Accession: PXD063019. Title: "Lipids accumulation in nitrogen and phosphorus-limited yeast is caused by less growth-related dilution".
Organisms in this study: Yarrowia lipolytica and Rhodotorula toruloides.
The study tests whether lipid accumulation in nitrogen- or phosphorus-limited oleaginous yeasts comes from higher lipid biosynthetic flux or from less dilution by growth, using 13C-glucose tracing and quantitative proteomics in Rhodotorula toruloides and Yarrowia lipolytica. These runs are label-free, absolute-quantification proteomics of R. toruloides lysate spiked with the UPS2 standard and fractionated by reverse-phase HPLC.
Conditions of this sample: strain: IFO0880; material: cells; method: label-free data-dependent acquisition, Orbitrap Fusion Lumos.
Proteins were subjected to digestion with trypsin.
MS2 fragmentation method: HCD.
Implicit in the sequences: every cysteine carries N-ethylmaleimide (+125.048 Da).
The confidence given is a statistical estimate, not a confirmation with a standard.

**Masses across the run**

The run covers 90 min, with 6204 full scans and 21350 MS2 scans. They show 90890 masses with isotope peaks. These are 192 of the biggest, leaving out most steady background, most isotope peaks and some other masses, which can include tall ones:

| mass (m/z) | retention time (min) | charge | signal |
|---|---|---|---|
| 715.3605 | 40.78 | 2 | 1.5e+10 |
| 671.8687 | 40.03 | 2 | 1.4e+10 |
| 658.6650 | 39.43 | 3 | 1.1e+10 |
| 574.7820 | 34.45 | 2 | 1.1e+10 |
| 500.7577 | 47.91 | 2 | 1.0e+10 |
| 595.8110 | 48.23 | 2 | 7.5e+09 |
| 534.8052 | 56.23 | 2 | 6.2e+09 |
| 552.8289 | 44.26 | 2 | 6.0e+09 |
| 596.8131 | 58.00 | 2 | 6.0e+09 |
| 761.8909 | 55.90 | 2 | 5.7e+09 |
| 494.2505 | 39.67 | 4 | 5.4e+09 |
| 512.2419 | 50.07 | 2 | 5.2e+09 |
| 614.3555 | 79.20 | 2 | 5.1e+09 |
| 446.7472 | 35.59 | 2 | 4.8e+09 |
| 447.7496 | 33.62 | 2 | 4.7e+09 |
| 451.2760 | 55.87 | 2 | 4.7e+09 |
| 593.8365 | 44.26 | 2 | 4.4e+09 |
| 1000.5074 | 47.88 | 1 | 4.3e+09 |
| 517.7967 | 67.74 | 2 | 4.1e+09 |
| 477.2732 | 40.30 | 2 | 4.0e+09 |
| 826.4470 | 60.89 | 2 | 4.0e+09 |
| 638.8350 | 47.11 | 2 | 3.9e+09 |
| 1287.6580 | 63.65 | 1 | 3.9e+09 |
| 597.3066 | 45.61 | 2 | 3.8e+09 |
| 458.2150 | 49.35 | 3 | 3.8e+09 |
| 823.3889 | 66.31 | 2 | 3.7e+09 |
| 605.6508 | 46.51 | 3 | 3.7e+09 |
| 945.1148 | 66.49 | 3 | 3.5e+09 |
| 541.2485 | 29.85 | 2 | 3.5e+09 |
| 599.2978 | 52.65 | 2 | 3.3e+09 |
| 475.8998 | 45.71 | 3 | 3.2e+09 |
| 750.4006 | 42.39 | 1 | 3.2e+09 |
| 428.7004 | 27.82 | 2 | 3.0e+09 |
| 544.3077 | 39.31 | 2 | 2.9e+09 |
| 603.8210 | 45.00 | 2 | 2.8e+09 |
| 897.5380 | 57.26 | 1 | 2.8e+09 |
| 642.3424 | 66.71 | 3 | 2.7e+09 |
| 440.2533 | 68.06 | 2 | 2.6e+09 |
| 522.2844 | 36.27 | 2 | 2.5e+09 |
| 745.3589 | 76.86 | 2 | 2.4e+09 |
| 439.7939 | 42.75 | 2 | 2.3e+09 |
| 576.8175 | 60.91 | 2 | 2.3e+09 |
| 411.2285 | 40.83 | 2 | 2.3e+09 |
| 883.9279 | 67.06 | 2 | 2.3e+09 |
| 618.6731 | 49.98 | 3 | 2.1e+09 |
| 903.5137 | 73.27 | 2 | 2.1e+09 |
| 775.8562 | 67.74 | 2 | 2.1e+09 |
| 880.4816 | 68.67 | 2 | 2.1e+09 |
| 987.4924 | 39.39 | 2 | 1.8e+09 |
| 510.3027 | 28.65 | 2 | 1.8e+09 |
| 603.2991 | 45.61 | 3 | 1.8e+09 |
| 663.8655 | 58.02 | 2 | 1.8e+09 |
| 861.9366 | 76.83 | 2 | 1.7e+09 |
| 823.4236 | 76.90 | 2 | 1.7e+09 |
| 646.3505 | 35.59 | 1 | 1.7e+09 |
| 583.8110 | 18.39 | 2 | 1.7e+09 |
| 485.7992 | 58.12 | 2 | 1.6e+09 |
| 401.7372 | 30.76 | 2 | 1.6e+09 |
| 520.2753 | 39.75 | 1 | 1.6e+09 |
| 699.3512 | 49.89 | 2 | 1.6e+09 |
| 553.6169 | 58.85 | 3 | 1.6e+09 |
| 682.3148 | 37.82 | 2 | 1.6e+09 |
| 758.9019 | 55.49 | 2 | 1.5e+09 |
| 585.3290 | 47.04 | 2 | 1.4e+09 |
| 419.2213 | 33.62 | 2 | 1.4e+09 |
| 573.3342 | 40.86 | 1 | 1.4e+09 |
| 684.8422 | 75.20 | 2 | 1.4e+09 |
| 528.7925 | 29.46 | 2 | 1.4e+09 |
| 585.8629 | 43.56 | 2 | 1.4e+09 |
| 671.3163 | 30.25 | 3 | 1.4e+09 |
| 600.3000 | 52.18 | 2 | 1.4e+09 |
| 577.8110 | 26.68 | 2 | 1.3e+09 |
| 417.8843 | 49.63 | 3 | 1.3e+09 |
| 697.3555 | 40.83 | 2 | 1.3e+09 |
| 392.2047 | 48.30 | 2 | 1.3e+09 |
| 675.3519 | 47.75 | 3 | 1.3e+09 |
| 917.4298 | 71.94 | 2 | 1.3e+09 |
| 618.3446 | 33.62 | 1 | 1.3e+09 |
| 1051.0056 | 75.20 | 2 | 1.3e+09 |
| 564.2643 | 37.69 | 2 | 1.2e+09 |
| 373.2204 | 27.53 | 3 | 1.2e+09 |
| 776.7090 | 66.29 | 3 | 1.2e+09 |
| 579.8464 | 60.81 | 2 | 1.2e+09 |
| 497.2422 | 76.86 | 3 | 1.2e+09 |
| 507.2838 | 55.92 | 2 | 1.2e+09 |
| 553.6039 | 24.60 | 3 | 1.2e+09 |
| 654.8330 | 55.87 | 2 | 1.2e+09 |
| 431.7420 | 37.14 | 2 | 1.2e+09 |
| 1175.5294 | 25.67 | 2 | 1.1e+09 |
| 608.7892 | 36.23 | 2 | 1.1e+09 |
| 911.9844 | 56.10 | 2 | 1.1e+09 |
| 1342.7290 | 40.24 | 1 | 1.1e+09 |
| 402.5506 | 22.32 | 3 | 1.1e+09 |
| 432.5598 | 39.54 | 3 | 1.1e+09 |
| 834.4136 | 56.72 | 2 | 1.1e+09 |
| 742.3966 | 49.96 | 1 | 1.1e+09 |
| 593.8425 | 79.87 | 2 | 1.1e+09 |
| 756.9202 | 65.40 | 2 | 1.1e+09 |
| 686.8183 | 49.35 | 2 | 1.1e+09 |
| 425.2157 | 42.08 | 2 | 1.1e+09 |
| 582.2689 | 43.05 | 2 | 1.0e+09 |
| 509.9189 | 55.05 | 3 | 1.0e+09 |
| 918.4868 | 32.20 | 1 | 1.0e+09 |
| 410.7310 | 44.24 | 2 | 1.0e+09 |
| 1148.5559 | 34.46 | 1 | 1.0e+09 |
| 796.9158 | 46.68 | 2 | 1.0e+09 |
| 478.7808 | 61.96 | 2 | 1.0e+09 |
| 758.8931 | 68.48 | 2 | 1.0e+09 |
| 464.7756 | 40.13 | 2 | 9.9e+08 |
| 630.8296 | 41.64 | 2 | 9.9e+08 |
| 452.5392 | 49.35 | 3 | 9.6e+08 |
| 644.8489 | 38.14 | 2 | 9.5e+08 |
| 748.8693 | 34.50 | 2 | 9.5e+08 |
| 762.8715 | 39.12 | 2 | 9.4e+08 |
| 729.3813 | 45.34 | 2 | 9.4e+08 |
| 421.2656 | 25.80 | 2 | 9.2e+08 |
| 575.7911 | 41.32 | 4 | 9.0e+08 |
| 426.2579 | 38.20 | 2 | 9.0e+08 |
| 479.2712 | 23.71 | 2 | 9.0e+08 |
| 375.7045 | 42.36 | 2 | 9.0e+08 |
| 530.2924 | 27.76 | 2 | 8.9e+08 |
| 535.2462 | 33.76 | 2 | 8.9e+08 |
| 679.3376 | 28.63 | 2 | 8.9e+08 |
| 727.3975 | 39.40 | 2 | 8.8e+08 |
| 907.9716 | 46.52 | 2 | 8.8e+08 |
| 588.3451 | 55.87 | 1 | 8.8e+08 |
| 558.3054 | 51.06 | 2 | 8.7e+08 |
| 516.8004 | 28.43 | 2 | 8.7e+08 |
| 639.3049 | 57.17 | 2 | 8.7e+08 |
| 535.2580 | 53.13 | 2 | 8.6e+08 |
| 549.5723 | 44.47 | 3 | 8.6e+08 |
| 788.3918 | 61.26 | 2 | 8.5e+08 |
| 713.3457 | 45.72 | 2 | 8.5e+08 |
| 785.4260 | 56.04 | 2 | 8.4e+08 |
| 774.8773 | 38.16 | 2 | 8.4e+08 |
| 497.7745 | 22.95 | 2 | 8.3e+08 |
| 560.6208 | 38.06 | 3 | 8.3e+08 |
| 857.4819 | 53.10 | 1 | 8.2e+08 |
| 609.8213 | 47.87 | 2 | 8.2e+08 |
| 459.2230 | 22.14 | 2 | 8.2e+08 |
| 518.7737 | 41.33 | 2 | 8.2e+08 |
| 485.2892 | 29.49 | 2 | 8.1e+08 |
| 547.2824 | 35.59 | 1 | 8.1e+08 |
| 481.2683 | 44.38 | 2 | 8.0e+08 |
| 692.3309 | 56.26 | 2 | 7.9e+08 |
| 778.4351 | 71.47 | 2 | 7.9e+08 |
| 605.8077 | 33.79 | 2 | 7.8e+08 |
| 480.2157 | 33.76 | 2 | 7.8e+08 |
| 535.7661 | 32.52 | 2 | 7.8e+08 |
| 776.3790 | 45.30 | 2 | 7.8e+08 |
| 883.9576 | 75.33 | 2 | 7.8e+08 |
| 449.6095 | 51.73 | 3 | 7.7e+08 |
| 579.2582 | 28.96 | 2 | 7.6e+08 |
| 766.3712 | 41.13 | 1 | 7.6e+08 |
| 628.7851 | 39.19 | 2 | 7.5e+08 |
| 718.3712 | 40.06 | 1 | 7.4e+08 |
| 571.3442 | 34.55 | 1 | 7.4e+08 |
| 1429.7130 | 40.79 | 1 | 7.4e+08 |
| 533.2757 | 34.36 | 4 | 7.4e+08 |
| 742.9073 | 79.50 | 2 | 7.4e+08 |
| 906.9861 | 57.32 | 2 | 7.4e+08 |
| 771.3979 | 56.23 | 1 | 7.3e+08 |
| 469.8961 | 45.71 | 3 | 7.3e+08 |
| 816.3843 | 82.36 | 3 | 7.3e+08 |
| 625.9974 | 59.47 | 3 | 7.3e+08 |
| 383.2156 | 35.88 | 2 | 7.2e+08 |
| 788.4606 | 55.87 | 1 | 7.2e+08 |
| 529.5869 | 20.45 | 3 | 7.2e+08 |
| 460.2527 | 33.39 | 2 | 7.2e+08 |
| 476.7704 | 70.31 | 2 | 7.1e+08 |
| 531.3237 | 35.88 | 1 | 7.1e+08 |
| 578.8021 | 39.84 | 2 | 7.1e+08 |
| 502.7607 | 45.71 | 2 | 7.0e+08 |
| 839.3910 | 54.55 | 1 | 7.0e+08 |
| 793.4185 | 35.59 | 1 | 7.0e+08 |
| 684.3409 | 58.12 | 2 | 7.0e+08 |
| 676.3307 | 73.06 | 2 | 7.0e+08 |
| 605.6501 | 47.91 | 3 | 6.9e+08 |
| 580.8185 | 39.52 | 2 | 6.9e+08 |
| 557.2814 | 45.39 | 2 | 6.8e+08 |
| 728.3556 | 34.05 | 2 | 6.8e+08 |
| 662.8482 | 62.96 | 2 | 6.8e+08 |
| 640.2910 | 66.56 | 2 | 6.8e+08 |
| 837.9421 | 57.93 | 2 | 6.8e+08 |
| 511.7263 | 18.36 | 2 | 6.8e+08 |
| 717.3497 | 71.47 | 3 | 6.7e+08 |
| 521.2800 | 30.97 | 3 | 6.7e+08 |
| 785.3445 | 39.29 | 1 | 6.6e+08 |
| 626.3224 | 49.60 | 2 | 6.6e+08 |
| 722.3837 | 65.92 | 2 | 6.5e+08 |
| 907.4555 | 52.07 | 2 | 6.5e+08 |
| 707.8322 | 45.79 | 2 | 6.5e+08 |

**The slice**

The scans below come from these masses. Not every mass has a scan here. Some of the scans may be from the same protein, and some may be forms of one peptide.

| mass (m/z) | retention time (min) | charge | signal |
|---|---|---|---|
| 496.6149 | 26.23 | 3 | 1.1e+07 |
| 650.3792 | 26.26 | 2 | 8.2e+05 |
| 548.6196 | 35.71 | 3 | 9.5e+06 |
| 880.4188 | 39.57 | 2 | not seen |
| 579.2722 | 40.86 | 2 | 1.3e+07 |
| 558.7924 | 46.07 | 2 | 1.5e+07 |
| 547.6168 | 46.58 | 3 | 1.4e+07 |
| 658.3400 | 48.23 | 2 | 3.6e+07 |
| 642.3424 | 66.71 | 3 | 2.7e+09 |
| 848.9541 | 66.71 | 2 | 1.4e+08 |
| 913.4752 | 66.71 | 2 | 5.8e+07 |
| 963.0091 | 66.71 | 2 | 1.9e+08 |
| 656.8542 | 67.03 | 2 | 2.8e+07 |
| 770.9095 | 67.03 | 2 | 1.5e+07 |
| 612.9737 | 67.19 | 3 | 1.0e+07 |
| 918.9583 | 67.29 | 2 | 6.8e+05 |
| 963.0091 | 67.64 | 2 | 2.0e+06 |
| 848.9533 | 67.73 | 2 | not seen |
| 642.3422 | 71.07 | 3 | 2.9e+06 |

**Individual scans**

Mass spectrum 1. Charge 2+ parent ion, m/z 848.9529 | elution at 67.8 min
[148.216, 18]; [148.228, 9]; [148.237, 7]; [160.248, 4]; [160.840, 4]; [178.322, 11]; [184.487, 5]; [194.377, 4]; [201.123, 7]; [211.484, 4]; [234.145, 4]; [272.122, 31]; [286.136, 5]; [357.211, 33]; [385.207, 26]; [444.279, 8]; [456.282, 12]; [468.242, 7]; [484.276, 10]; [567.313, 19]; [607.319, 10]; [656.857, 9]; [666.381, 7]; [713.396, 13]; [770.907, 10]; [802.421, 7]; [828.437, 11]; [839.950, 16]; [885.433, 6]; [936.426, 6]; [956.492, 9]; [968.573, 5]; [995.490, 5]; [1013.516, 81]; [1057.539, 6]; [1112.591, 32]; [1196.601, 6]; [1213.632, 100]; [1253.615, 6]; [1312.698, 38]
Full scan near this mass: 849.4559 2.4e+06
Peak assignments: 234.145 -> y2 +SK | 444.279 -> y4 +PL | 828.437 -> y6 +CR | 956.492 -> y7 +Q | 1013.516 -> y8 +G | 1112.591 -> y9 +V | 1213.632 -> y10 +T | 607.319 -> y10++ | 1312.698 -> y11 +V | 656.857 -> y11++ | 713.396 -> y12++ +I | 770.907 -> y13++ +D | 272.122 -> b3 +VGD | 385.207 -> b4 +I | 484.276 -> b5 +V | 1253.615 -> b11 | 1196.601 -> y10-NH3 | 567.313 -> b6-H2O | 666.381 -> b7-H2O | 357.211 -> a4 | 456.282 -> a5 | 839.950 -> precursor-H2O++ | 201.123 -> int. VT | 286.136 -> int. GDI
Ranked matches:
  VGDIVTVGQCRPLSK (confidence 99%)
Source protein: Small ribosomal subunit protein uS17 (AAT19DRAFT_13898, A0A2T0AA83)

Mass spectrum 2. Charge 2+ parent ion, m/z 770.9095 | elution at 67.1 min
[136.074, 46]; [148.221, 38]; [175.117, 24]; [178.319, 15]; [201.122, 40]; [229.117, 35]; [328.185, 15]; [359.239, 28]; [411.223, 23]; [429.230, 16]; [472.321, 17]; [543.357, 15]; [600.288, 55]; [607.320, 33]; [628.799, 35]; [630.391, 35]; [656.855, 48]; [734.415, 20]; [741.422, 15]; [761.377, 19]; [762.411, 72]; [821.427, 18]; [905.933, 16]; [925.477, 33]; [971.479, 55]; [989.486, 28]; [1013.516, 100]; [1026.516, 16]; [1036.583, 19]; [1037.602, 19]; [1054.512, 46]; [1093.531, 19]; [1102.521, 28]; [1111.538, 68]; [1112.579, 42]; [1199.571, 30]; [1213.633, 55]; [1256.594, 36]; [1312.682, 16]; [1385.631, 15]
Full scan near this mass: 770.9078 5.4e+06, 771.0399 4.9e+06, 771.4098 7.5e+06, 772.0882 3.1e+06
Against scan 1, the neutral mass is about 156.09 Da lighter. Shared peaks include that scan's y8, y9, y10, y10++, y11 and y11++. Shifted by that mass: that scan's b4 to 229.117 (b2 here), b5 to 328.185 (b3 here).
Peak assignments: 1013.516 -> y8 | 1112.579 -> y9 +V | 1213.633 -> y10 +T | 607.320 -> y10++ | 1312.682 -> y11 +V | 656.855 -> y11++ | 229.117 -> b2 +DI | 328.185 -> b3 +V | 429.230 -> b4 +T | 411.223 -> b4-H2O | 201.122 -> a2 | 762.411 -> precursor-NH3++
Ranked matches:
  DIVTVGQCRPLSK (confidence 80%)
Source protein: Small ribosomal subunit protein uS17 (AAT19DRAFT_13898, A0A2T0AA83), if the peptide is right

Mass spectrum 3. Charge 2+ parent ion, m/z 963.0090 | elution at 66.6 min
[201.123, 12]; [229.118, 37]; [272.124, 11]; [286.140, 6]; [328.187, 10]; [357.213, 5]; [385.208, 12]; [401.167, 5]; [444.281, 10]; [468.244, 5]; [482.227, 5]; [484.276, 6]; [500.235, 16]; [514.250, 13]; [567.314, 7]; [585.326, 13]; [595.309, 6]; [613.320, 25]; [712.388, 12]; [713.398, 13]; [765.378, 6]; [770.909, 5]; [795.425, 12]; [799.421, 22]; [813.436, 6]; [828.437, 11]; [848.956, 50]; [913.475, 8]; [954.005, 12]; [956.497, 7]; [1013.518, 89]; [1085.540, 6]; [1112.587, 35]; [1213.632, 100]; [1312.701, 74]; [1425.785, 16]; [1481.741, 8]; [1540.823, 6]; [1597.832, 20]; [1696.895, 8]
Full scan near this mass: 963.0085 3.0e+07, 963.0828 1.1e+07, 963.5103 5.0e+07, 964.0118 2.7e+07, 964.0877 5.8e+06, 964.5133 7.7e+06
Relative to scan 1, this peptide measures about 228.11 Da heavier. Shared peaks include scan 1's y6, y7, y8, y9, y10, y11, y12++ and y13++. Moved by the same mass: that scan's b3 to 500.235 (b5 here), b4 to 613.320 (b6 here), b5 to 712.388 (b7 here), b11 to 1481.741 (b13 here).
Peak assignments: 444.281 -> y4 | 828.437 -> y6 +CR | 956.497 -> y7 +Q | 1013.518 -> y8 +G | 1112.587 -> y9 +V | 1213.632 -> y10 +T | 1312.701 -> y11 +V | 1425.785 -> y12 +I | 713.398 -> y12++ | 1540.823 -> y13 +D | 770.909 -> y13++ | 1597.832 -> y14 +G | 799.421 -> y14++ | 1696.895 -> y15 +V | 848.956 -> y15++ | 913.475 -> y16++ +E | 229.118 -> b2 +VE | 328.187 -> b3 +V | 385.208 -> b4 +G | 500.235 -> b5 +D | 613.320 -> b6 +I | 712.388 -> b7 +V | 813.436 -> b8 +T | 1481.741 -> b13 | 482.227 -> b5-H2O | 595.309 -> b6-H2O | 795.425 -> b8-H2O | 201.123 -> a2 | 357.213 -> a4 | 585.326 -> a6 | 954.005 -> precursor-H2O++ | 272.124 -> int. VGD | 286.140 -> int. EVG | 401.167 -> int. EVGD
Ranked matches:
  VEVGDIVTVGQCRPLSK (confidence 99%)
Source protein: Small ribosomal subunit protein uS17 (AAT19DRAFT_13898, A0A2T0AA83)

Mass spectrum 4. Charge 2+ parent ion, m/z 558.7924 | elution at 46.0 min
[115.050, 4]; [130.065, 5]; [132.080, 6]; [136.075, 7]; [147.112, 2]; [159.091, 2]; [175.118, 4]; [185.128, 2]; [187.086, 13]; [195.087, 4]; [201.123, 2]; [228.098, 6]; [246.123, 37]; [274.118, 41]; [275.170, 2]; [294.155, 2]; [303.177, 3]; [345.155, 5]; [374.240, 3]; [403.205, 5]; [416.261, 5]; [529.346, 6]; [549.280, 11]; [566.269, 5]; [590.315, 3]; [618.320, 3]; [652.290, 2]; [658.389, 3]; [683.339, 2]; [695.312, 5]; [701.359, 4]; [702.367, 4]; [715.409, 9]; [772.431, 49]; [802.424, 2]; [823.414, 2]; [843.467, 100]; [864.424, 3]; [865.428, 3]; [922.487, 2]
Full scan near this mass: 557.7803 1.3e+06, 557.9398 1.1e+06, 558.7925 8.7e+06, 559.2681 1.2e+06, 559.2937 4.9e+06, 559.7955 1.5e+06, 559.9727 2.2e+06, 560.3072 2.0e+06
Peak assignments: 175.118 -> y1 +R | 303.177 -> y2 +Q | 416.261 -> y3 +I | 529.346 -> y4 +I | 658.389 -> y5 +E | 715.409 -> y6 +G | 772.431 -> y7 +G | 843.467 -> y8 +A | 274.118 -> b2 +SW | 345.155 -> b3 +A | 246.123 -> a2 | 115.050 -> int. GG | 159.091 -> imm. W
Ranked matches:
  SWAGGEIIQR (confidence 99%)
Source protein: dipeptidyl-peptidase III (FGENESH: predicted gene_18.100, A0A0K3CRE9)

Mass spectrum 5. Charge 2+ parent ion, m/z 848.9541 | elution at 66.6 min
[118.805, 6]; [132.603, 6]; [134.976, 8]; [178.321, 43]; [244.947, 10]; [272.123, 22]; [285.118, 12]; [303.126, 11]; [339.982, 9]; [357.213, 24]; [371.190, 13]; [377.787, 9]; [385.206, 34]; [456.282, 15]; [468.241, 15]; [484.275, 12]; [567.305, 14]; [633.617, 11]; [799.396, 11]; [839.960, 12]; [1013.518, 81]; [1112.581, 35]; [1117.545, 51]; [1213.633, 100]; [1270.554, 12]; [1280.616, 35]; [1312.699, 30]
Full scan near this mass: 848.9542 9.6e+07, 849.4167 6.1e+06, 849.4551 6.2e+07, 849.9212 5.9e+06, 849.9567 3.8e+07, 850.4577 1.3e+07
The same precursor as scan 1. Shared peaks include that scan's b3, b4, b5, y8, y9, y10 and y11.
Peak assignments: 1013.518 -> y8 | 1112.581 -> y9 +V | 1213.633 -> y10 +T | 1312.699 -> y11 +V | 272.123 -> b3 +VGD | 385.206 -> b4 +I | 484.275 -> b5 +V | 567.305 -> b6-H2O | 357.213 -> a4 | 456.282 -> a5
Ranked matches:
  VGDIVTVGQCRPLSK (confidence 90%)
Source protein: Small ribosomal subunit protein uS17 (AAT19DRAFT_13898, A0A2T0AA83)

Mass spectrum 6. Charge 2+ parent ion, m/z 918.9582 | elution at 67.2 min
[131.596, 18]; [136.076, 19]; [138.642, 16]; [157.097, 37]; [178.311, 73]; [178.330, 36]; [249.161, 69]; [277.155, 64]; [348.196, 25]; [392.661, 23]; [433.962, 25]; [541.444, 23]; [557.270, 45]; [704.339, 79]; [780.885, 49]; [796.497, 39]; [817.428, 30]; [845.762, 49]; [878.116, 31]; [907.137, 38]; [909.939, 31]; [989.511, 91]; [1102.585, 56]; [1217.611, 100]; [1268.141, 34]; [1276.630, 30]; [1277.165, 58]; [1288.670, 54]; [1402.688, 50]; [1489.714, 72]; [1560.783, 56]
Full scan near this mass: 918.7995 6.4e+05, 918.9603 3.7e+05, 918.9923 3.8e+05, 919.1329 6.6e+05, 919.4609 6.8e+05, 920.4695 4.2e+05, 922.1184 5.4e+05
Peak assignments: 557.270 -> y5 | 704.339 -> y6 +F | 817.428 -> y7 +I | 989.511 -> y9 +AT | 1102.585 -> y10 +I | 1217.611 -> y11 +D | 1288.670 -> y12 +A | 1402.688 -> y13 +N | 1489.714 -> y14 +S | 1560.783 -> y15 +A | 780.885 -> y15++ | 277.155 -> b2 +YL | 348.196 -> b3 +A | 249.161 -> a2 | 909.939 -> precursor-H2O++ | 136.076 -> imm. Y
Ranked matches:
  YLASNADIATIFGHDTK (confidence 99%)
Source protein: dipeptidyl-peptidase III (FGENESH: predicted gene_18.100, A0A0K3CRE9)

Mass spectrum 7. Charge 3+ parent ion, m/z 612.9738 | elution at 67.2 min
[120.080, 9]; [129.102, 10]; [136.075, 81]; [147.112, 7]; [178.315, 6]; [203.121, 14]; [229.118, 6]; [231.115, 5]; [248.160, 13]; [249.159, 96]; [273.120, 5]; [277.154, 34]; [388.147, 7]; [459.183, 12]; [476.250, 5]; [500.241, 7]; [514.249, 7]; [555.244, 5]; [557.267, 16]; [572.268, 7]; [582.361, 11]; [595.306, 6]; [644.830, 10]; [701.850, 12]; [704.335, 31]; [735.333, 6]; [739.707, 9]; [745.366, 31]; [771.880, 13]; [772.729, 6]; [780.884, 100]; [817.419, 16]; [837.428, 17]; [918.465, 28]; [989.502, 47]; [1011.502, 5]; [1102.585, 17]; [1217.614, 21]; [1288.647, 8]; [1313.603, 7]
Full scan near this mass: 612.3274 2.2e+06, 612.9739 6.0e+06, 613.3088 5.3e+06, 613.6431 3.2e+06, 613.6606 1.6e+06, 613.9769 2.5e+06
The same neutral mass as scan 6, at another charge and at about the same time. Shared peaks include scan 6's y5, y6, y7, y9, y10, y11, y12 and y15++.
Peak assignments: 147.112 -> y1 +K | 248.160 -> y2 +T | 500.241 -> y4 +HD | 557.267 -> y5 +G | 704.335 -> y6 +F | 817.419 -> y7 +I | 918.465 -> y8 +T | 989.502 -> y9 +A | 1102.585 -> y10 +I | 1217.614 -> y11 +D | 1288.647 -> y12 +A | 644.830 -> y12++ | 701.850 -> y13++ +N | 745.366 -> y14++ +S | 780.884 -> y15++ +A | 837.428 -> y16++ +L | 277.154 -> b2 +YL | 735.333 -> b7 | 129.102 -> y1-H2O | 771.880 -> y15-H2O++ | 249.159 -> a2 | 229.118 -> int. DI | 273.120 -> int. ASN | 388.147 -> int. SNAD | 120.080 -> imm. F | 136.075 -> imm. Y
Ranked matches:
  YLASNADIATIFGHDTK (confidence 99%)
Source protein: dipeptidyl-peptidase III (FGENESH: predicted gene_18.100, A0A0K3CRE9)

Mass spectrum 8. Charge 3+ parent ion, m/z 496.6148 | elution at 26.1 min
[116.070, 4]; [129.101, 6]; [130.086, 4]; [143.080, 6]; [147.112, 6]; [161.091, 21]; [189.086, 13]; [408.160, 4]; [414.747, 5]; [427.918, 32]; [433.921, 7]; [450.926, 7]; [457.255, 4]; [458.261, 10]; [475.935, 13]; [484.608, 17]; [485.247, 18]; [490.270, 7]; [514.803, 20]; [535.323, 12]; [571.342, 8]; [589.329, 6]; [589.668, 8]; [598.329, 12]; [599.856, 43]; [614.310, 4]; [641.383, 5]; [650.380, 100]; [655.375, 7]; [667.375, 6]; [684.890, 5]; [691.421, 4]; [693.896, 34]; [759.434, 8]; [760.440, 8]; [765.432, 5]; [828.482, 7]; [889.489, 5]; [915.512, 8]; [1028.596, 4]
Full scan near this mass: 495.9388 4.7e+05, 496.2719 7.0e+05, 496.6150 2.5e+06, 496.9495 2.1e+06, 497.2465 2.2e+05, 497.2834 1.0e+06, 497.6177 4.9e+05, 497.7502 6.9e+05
Peak assignments: 147.112 -> y1 +K | 535.323 -> y5 | 691.421 -> y6 +R | 828.482 -> y7 +H | 414.747 -> y7++ | 915.512 -> y8 +S | 458.261 -> y8++ | 1028.596 -> y9 +L | 514.803 -> y9++ | 571.342 -> y10++ +I | 599.856 -> y11++ +G | 650.380 -> y12++ +T | 433.921 -> y12+++ | 693.896 -> y13++ +S | 189.086 -> b2 +TS | 129.101 -> y1-H2O | 130.086 -> y1-NH3 | 684.890 -> y13-H2O++ | 161.091 -> a2
Ranked matches:
  TSTGILSHRPPPPK (confidence 99%)
Source protein: G-patch domain-containing protein (AAT19DRAFT_10807, A0A2S9ZY14)

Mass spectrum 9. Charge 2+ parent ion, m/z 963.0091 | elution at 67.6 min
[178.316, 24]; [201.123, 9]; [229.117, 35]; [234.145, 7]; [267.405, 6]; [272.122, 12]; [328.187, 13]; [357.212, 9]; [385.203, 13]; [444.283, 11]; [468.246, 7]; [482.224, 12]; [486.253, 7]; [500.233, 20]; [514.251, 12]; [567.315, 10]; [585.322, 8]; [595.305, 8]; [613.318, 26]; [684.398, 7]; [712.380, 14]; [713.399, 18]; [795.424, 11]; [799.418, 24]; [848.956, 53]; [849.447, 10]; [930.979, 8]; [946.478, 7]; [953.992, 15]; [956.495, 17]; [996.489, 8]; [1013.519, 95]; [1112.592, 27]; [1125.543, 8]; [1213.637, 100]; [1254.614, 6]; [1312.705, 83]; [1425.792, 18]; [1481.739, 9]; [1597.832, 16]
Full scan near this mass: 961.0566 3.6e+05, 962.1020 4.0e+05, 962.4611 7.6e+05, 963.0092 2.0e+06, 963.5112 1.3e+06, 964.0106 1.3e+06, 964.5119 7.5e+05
Same precursor as scan 3. The peaks in common include scan 3's y9, y10, y11, y12, y12++, y14, y14++ and y15++.
Peak assignments: 234.145 -> y2 +SK | 444.283 -> y4 +PL | 956.495 -> y7 +QCR | 1013.519 -> y8 +G | 1112.592 -> y9 +V | 1213.637 -> y10 +T | 1312.705 -> y11 +V | 1425.792 -> y12 +I | 713.399 -> y12++ | 1597.832 -> y14 +GD | 799.418 -> y14++ | 848.956 -> y15++ +V | 229.117 -> b2 +VE | 328.187 -> b3 +V | 385.203 -> b4 +G | 500.233 -> b5 +D | 613.318 -> b6 +I | 712.380 -> b7 +V | 1481.739 -> b13 | 996.489 -> y8-NH3 | 482.224 -> b5-H2O | 595.305 -> b6-H2O | 795.424 -> b8-H2O | 201.123 -> a2 | 357.212 -> a4 | 585.322 -> a6 | 953.992 -> precursor-H2O++ | 272.122 -> int. VGD
Ranked matches:
  VEVGDIVTVGQCRPLSK (confidence 99%)
Source protein: Small ribosomal subunit protein uS17 (AAT19DRAFT_13898, A0A2T0AA83)

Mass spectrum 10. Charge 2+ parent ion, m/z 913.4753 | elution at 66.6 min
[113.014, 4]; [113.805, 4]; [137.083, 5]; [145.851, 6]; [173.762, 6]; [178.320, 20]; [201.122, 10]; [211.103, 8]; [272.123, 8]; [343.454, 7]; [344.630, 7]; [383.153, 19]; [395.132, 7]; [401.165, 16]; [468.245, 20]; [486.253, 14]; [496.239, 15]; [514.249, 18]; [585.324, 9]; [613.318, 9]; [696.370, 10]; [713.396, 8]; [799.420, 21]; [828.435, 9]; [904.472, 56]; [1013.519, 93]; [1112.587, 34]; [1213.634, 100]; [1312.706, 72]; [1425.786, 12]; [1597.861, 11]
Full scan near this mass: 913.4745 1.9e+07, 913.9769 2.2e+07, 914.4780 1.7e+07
Compared with scan 3, the neutral mass is about 99.07 Da lighter. The two peak together, so the shorter may have broken off the longer in the ion source. Shared peaks include scan 3's y6, y8, y9, y10, y11, y12, y12++ and y14++. Shifted by that mass: scan 3's b5 to 401.165 (b4 here), b6 to 514.249 (b5 here), b7 to 613.318 (b6 here).
Peak assignments: 828.435 -> y6 | 1013.519 -> y8 +GQ | 1112.587 -> y9 +V | 1213.634 -> y10 +T | 1312.706 -> y11 +V | 1425.786 -> y12 +I | 713.396 -> y12++ | 799.420 -> y14++ +GD | 401.165 -> b4 | 514.249 -> b5 +I | 613.318 -> b6 +V | 383.153 -> b4-H2O | 496.239 -> b5-H2O | 201.122 -> a2 | 486.253 -> a5 | 585.324 -> a6 | 904.472 -> precursor-H2O++ | 272.123 -> int. VGD
Ranked matches:
  EVGDIVTVGQCRPLSK (confidence 90%)
Source protein: Small ribosomal subunit protein uS17 (AAT19DRAFT_13898, A0A2T0AA83)

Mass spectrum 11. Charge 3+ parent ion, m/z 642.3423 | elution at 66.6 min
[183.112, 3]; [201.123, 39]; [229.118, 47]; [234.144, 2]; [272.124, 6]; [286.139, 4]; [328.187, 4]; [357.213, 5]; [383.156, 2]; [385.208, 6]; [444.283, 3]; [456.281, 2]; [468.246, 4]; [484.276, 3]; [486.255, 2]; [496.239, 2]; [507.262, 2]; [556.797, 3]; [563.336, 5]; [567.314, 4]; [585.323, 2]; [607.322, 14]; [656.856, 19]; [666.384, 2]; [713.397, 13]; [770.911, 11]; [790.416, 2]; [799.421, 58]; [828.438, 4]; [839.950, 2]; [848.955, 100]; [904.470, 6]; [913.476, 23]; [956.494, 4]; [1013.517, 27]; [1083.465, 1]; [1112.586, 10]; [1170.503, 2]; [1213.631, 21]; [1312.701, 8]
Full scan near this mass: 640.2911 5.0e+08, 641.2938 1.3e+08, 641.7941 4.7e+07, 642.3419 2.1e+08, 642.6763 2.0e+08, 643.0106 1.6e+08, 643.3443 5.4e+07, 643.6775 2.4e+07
The same neutral mass as scan 9, at another charge. The peaks in common include that scan's y7, y8, y9, y10, y11, y12++, y14++ and y15++.
Peak assignments: 234.144 -> y2 +SK | 444.283 -> y4 +PL | 828.438 -> y6 +CR | 956.494 -> y7 +Q | 1013.517 -> y8 +G | 507.262 -> y8++ | 1112.586 -> y9 +V | 556.797 -> y9++ | 1213.631 -> y10 +T | 607.322 -> y10++ | 1312.701 -> y11 +V | 656.856 -> y11++ | 713.397 -> y12++ +I | 770.911 -> y13++ +D | 799.421 -> y14++ +G | 848.955 -> y15++ +V | 913.476 -> y16++ +E | 229.118 -> b2 +VE | 328.187 -> b3 +V | 385.208 -> b4 +G | 790.416 -> y14-H2O++ | 839.950 -> y15-H2O++ | 904.470 -> y16-H2O++ | 201.123 -> a2 | 357.213 -> a4 | 272.124 -> int. VGD | 286.139 -> int. EVG
Ranked matches:
  VEVGDIVTVGQCRPLSK (confidence 99%)
Source protein: Small ribosomal subunit protein uS17 (AAT19DRAFT_13898, A0A2T0AA83)

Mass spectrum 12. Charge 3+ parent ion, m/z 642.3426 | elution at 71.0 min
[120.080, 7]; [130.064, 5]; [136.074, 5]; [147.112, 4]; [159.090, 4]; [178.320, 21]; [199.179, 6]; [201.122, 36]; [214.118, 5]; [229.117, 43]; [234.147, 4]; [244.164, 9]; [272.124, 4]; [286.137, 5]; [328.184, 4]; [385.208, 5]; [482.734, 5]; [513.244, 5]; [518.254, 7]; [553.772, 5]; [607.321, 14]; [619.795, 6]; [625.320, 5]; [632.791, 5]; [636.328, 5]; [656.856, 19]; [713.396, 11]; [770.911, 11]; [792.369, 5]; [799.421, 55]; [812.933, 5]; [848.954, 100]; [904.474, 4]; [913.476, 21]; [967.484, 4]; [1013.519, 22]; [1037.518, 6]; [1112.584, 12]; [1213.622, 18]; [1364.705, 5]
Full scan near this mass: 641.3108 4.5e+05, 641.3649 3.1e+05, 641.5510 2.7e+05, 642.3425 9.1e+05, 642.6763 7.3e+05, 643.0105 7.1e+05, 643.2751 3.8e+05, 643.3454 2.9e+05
Same precursor as scan 11, but 4 min later. Shared peaks include that scan's y10, y10++, y11++, y12++, y13++, y14++, y15++ and y16++.
Peak assignments: 147.112 -> y1 +K | 234.147 -> y2 +S | 1013.519 -> y8 | 1112.584 -> y9 +V | 1213.622 -> y10 +T | 607.321 -> y10++ | 656.856 -> y11++ +V | 713.396 -> y12++ +I | 770.911 -> y13++ +D | 799.421 -> y14++ +G | 848.954 -> y15++ +V | 913.476 -> y16++ +E | 229.117 -> b2 +VE | 328.184 -> b3 +V | 385.208 -> b4 +G | 904.474 -> y16-H2O++ | 201.122 -> a2 | 272.124 -> int. VGD | 286.137 -> int. EVG
Ranked matches:
  VEVGDIVTVGQCRPLSK (confidence 99%)
Source protein: Small ribosomal subunit protein uS17 (AAT19DRAFT_13898, A0A2T0AA83)

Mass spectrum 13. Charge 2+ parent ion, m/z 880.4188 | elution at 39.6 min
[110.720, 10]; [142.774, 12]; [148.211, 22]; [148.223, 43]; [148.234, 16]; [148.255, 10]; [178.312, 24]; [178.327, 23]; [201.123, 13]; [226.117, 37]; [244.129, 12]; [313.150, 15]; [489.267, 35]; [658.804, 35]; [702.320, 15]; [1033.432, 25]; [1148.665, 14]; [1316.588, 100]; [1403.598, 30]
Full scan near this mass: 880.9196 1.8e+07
Peak assignments: 489.267 -> y5 | 1033.432 -> y10 | 1316.588 -> y13 +PSV | 658.804 -> y13++ | 702.320 -> y14++ +S | 244.129 -> b3 +GSV | 226.117 -> b3-H2O | 201.123 -> int. LS
Ranked matches:
  GSVLSPSVDDENAPASSK (confidence 90%)
Source protein: G-patch domain-containing protein (AAT19DRAFT_10807, A0A2S9ZY14)

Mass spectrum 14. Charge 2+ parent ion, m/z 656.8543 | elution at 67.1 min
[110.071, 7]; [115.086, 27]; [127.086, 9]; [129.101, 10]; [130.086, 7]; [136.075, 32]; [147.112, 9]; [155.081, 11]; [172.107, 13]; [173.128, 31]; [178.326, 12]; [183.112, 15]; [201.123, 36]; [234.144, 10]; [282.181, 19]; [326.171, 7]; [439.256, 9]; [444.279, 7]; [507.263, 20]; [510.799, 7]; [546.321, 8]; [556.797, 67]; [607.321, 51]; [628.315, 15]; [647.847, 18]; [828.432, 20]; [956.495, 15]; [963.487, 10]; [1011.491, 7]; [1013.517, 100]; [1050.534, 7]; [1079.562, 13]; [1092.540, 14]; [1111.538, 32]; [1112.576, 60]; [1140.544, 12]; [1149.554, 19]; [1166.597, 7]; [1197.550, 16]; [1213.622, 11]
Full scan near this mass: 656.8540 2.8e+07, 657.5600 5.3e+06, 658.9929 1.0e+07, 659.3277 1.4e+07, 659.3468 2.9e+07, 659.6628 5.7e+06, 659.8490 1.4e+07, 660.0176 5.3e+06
Against scan 1, this peptide measures about 384.20 Da lighter. Recurring here: that scan's y2, y4, y6, y7, y8, y9, y10 and y10++.
Peak assignments: 147.112 -> y1 +K | 234.144 -> y2 +S | 444.279 -> y4 +PL | 828.432 -> y6 +CR | 956.495 -> y7 +Q | 1013.517 -> y8 +G | 507.263 -> y8++ | 1112.576 -> y9 +V | 556.797 -> y9++ | 1213.622 -> y10 +T | 607.321 -> y10++ | 201.123 -> b2 +VT | 1079.562 -> b9 | 1166.597 -> b10 +S | 129.101 -> y1-H2O | 130.086 -> y1-NH3 | 183.112 -> b2-H2O | 282.181 -> b3-H2O | 173.128 -> a2 | 647.847 -> precursor-H2O++
Ranked matches:
  VTVGQCRPLSK (confidence 99%)
Source protein: Small ribosomal subunit protein uS17 (AAT19DRAFT_13898, A0A2T0AA83)

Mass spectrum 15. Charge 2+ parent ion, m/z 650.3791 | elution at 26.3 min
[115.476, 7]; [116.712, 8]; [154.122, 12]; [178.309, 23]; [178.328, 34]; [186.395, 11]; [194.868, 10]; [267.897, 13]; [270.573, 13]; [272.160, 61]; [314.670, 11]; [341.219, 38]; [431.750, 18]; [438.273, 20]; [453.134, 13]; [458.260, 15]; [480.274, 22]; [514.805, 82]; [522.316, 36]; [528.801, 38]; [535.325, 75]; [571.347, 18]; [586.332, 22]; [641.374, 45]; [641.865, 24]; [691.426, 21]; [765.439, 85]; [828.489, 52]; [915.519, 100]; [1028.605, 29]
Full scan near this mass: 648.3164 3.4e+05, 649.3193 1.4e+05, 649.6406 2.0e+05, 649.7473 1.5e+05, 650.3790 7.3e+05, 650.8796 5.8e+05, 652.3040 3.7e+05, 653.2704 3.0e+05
Against scan 8, the neutral mass is about 188.08 Da lighter. The two peak together, so the shorter may have broken off the longer in the ion source. Shared peaks include that scan's y5, y6, y7, y8, y8++, y9, y9++ and y10++.
Peak assignments: 341.219 -> y3 +PPK | 438.273 -> y4 +P | 535.325 -> y5 +P | 691.426 -> y6 +R | 828.489 -> y7 +H | 915.519 -> y8 +S | 458.260 -> y8++ | 1028.605 -> y9 +L | 514.805 -> y9++ | 571.347 -> y10++ +I | 272.160 -> b3 +TGI | 765.439 -> b7 | 431.750 -> b8++ +P | 480.274 -> b9++ +P | 528.801 -> b10++ +P | 641.374 -> precursor-H2O++ | 641.865 -> precursor-NH3++
Ranked matches:
  TGILSHRPPPPK (confidence 99%)
Source protein: G-patch domain-containing protein (AAT19DRAFT_10807, A0A2S9ZY14)

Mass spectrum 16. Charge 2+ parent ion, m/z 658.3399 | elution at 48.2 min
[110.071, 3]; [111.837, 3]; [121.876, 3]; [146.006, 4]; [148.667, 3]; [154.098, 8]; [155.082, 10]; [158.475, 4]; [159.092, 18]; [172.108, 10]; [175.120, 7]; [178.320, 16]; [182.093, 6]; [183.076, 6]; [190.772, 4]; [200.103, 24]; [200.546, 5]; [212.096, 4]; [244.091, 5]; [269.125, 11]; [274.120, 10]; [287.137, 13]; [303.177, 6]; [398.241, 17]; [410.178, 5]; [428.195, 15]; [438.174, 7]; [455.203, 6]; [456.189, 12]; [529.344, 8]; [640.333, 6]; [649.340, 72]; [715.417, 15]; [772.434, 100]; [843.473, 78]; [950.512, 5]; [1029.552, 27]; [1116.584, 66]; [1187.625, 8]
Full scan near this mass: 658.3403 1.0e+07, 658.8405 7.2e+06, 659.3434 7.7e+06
Against scan 4, the neutral mass is about 199.09 Da heavier. Recurring here: that scan's y1, y2, y4, y6, y7 and y8.
Peak assignments: 175.120 -> y1 +R | 303.177 -> y2 +Q | 529.344 -> y4 +II | 715.417 -> y6 +GE | 772.434 -> y7 +G | 843.473 -> y8 +A | 1029.552 -> y9 +W | 1116.584 -> y10 +S | 1187.625 -> y11 +A | 200.103 -> b2 +QA | 287.137 -> b3 +S | 182.093 -> b2-H2O | 183.076 -> b2-NH3 | 269.125 -> b3-H2O | 455.203 -> b4-H2O | 456.189 -> b4-NH3 | 172.108 -> a2 | 649.340 -> precursor-H2O++ | 244.091 -> int. GGE | 274.120 -> int. SW | 159.092 -> imm. W
Ranked matches:
  QASWAGGEIIQR (confidence 99%)
Source protein: dipeptidyl-peptidase III (FGENESH: predicted gene_18.100, A0A0K3CRE9)

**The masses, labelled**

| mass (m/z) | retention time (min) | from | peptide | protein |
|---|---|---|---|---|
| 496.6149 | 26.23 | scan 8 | TSTGILSHRPPPPK | G-patch domain-containing protein (A0A2S9ZY14) |
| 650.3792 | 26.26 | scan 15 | TGILSHRPPPPK | G-patch domain-containing protein (A0A2S9ZY14) |
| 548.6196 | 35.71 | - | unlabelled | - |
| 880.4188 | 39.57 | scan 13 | GSVLSPSVDDENAPASSK | G-patch domain-containing protein (A0A2S9ZY14) |
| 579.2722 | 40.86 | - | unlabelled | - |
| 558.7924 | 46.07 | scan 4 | SWAGGEIIQR | dipeptidyl-peptidase III (A0A0K3CRE9) |
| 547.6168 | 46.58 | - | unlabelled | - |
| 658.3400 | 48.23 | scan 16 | QASWAGGEIIQR | dipeptidyl-peptidase III (A0A0K3CRE9) |
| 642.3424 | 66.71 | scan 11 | VEVGDIVTVGQCRPLSK | Small ribosomal subunit protein uS17 (A0A2T0AA83) |
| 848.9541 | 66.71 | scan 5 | VGDIVTVGQCRPLSK | Small ribosomal subunit protein uS17 (A0A2T0AA83) |
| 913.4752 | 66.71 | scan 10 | EVGDIVTVGQCRPLSK | Small ribosomal subunit protein uS17 (A0A2T0AA83) |
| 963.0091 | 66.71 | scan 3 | VEVGDIVTVGQCRPLSK | Small ribosomal subunit protein uS17 (A0A2T0AA83) |
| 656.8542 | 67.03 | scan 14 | VTVGQCRPLSK | Small ribosomal subunit protein uS17 (A0A2T0AA83) |
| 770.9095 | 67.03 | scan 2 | DIVTVGQCRPLSK (uncertain) | Small ribosomal subunit protein uS17 (A0A2T0AA83), if the peptide is right |
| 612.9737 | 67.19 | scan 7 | YLASNADIATIFGHDTK | dipeptidyl-peptidase III (A0A0K3CRE9) |
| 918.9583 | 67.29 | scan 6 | YLASNADIATIFGHDTK | dipeptidyl-peptidase III (A0A0K3CRE9) |
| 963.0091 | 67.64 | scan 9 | VEVGDIVTVGQCRPLSK | Small ribosomal subunit protein uS17 (A0A2T0AA83) |
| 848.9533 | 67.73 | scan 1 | VGDIVTVGQCRPLSK | Small ribosomal subunit protein uS17 (A0A2T0AA83) |
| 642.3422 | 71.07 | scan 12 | VEVGDIVTVGQCRPLSK | Small ribosomal subunit protein uS17 (A0A2T0AA83) |

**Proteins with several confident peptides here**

- Scans 1, 3, 5, 9, 10, 11, 12 and 14: 4 peptides of Small ribosomal subunit protein uS17 (AAT19DRAFT_13898, A0A2T0AA83). These scans cover residues 117-133 of its 173 residues. Scan 2 may belong here too.
- Scans 4, 6, 7 and 16: 3 peptides of dipeptidyl-peptidase III (FGENESH: predicted gene_18.100, A0A0K3CRE9). These scans cover residues 96-107 and 603-619 of its 790 residues.
- Scans 8, 13 and 15: 3 peptides of G-patch domain-containing protein (AAT19DRAFT_10807, A0A2S9ZY14). These scans cover residues 77-90 and 133-150 of its 338 residues.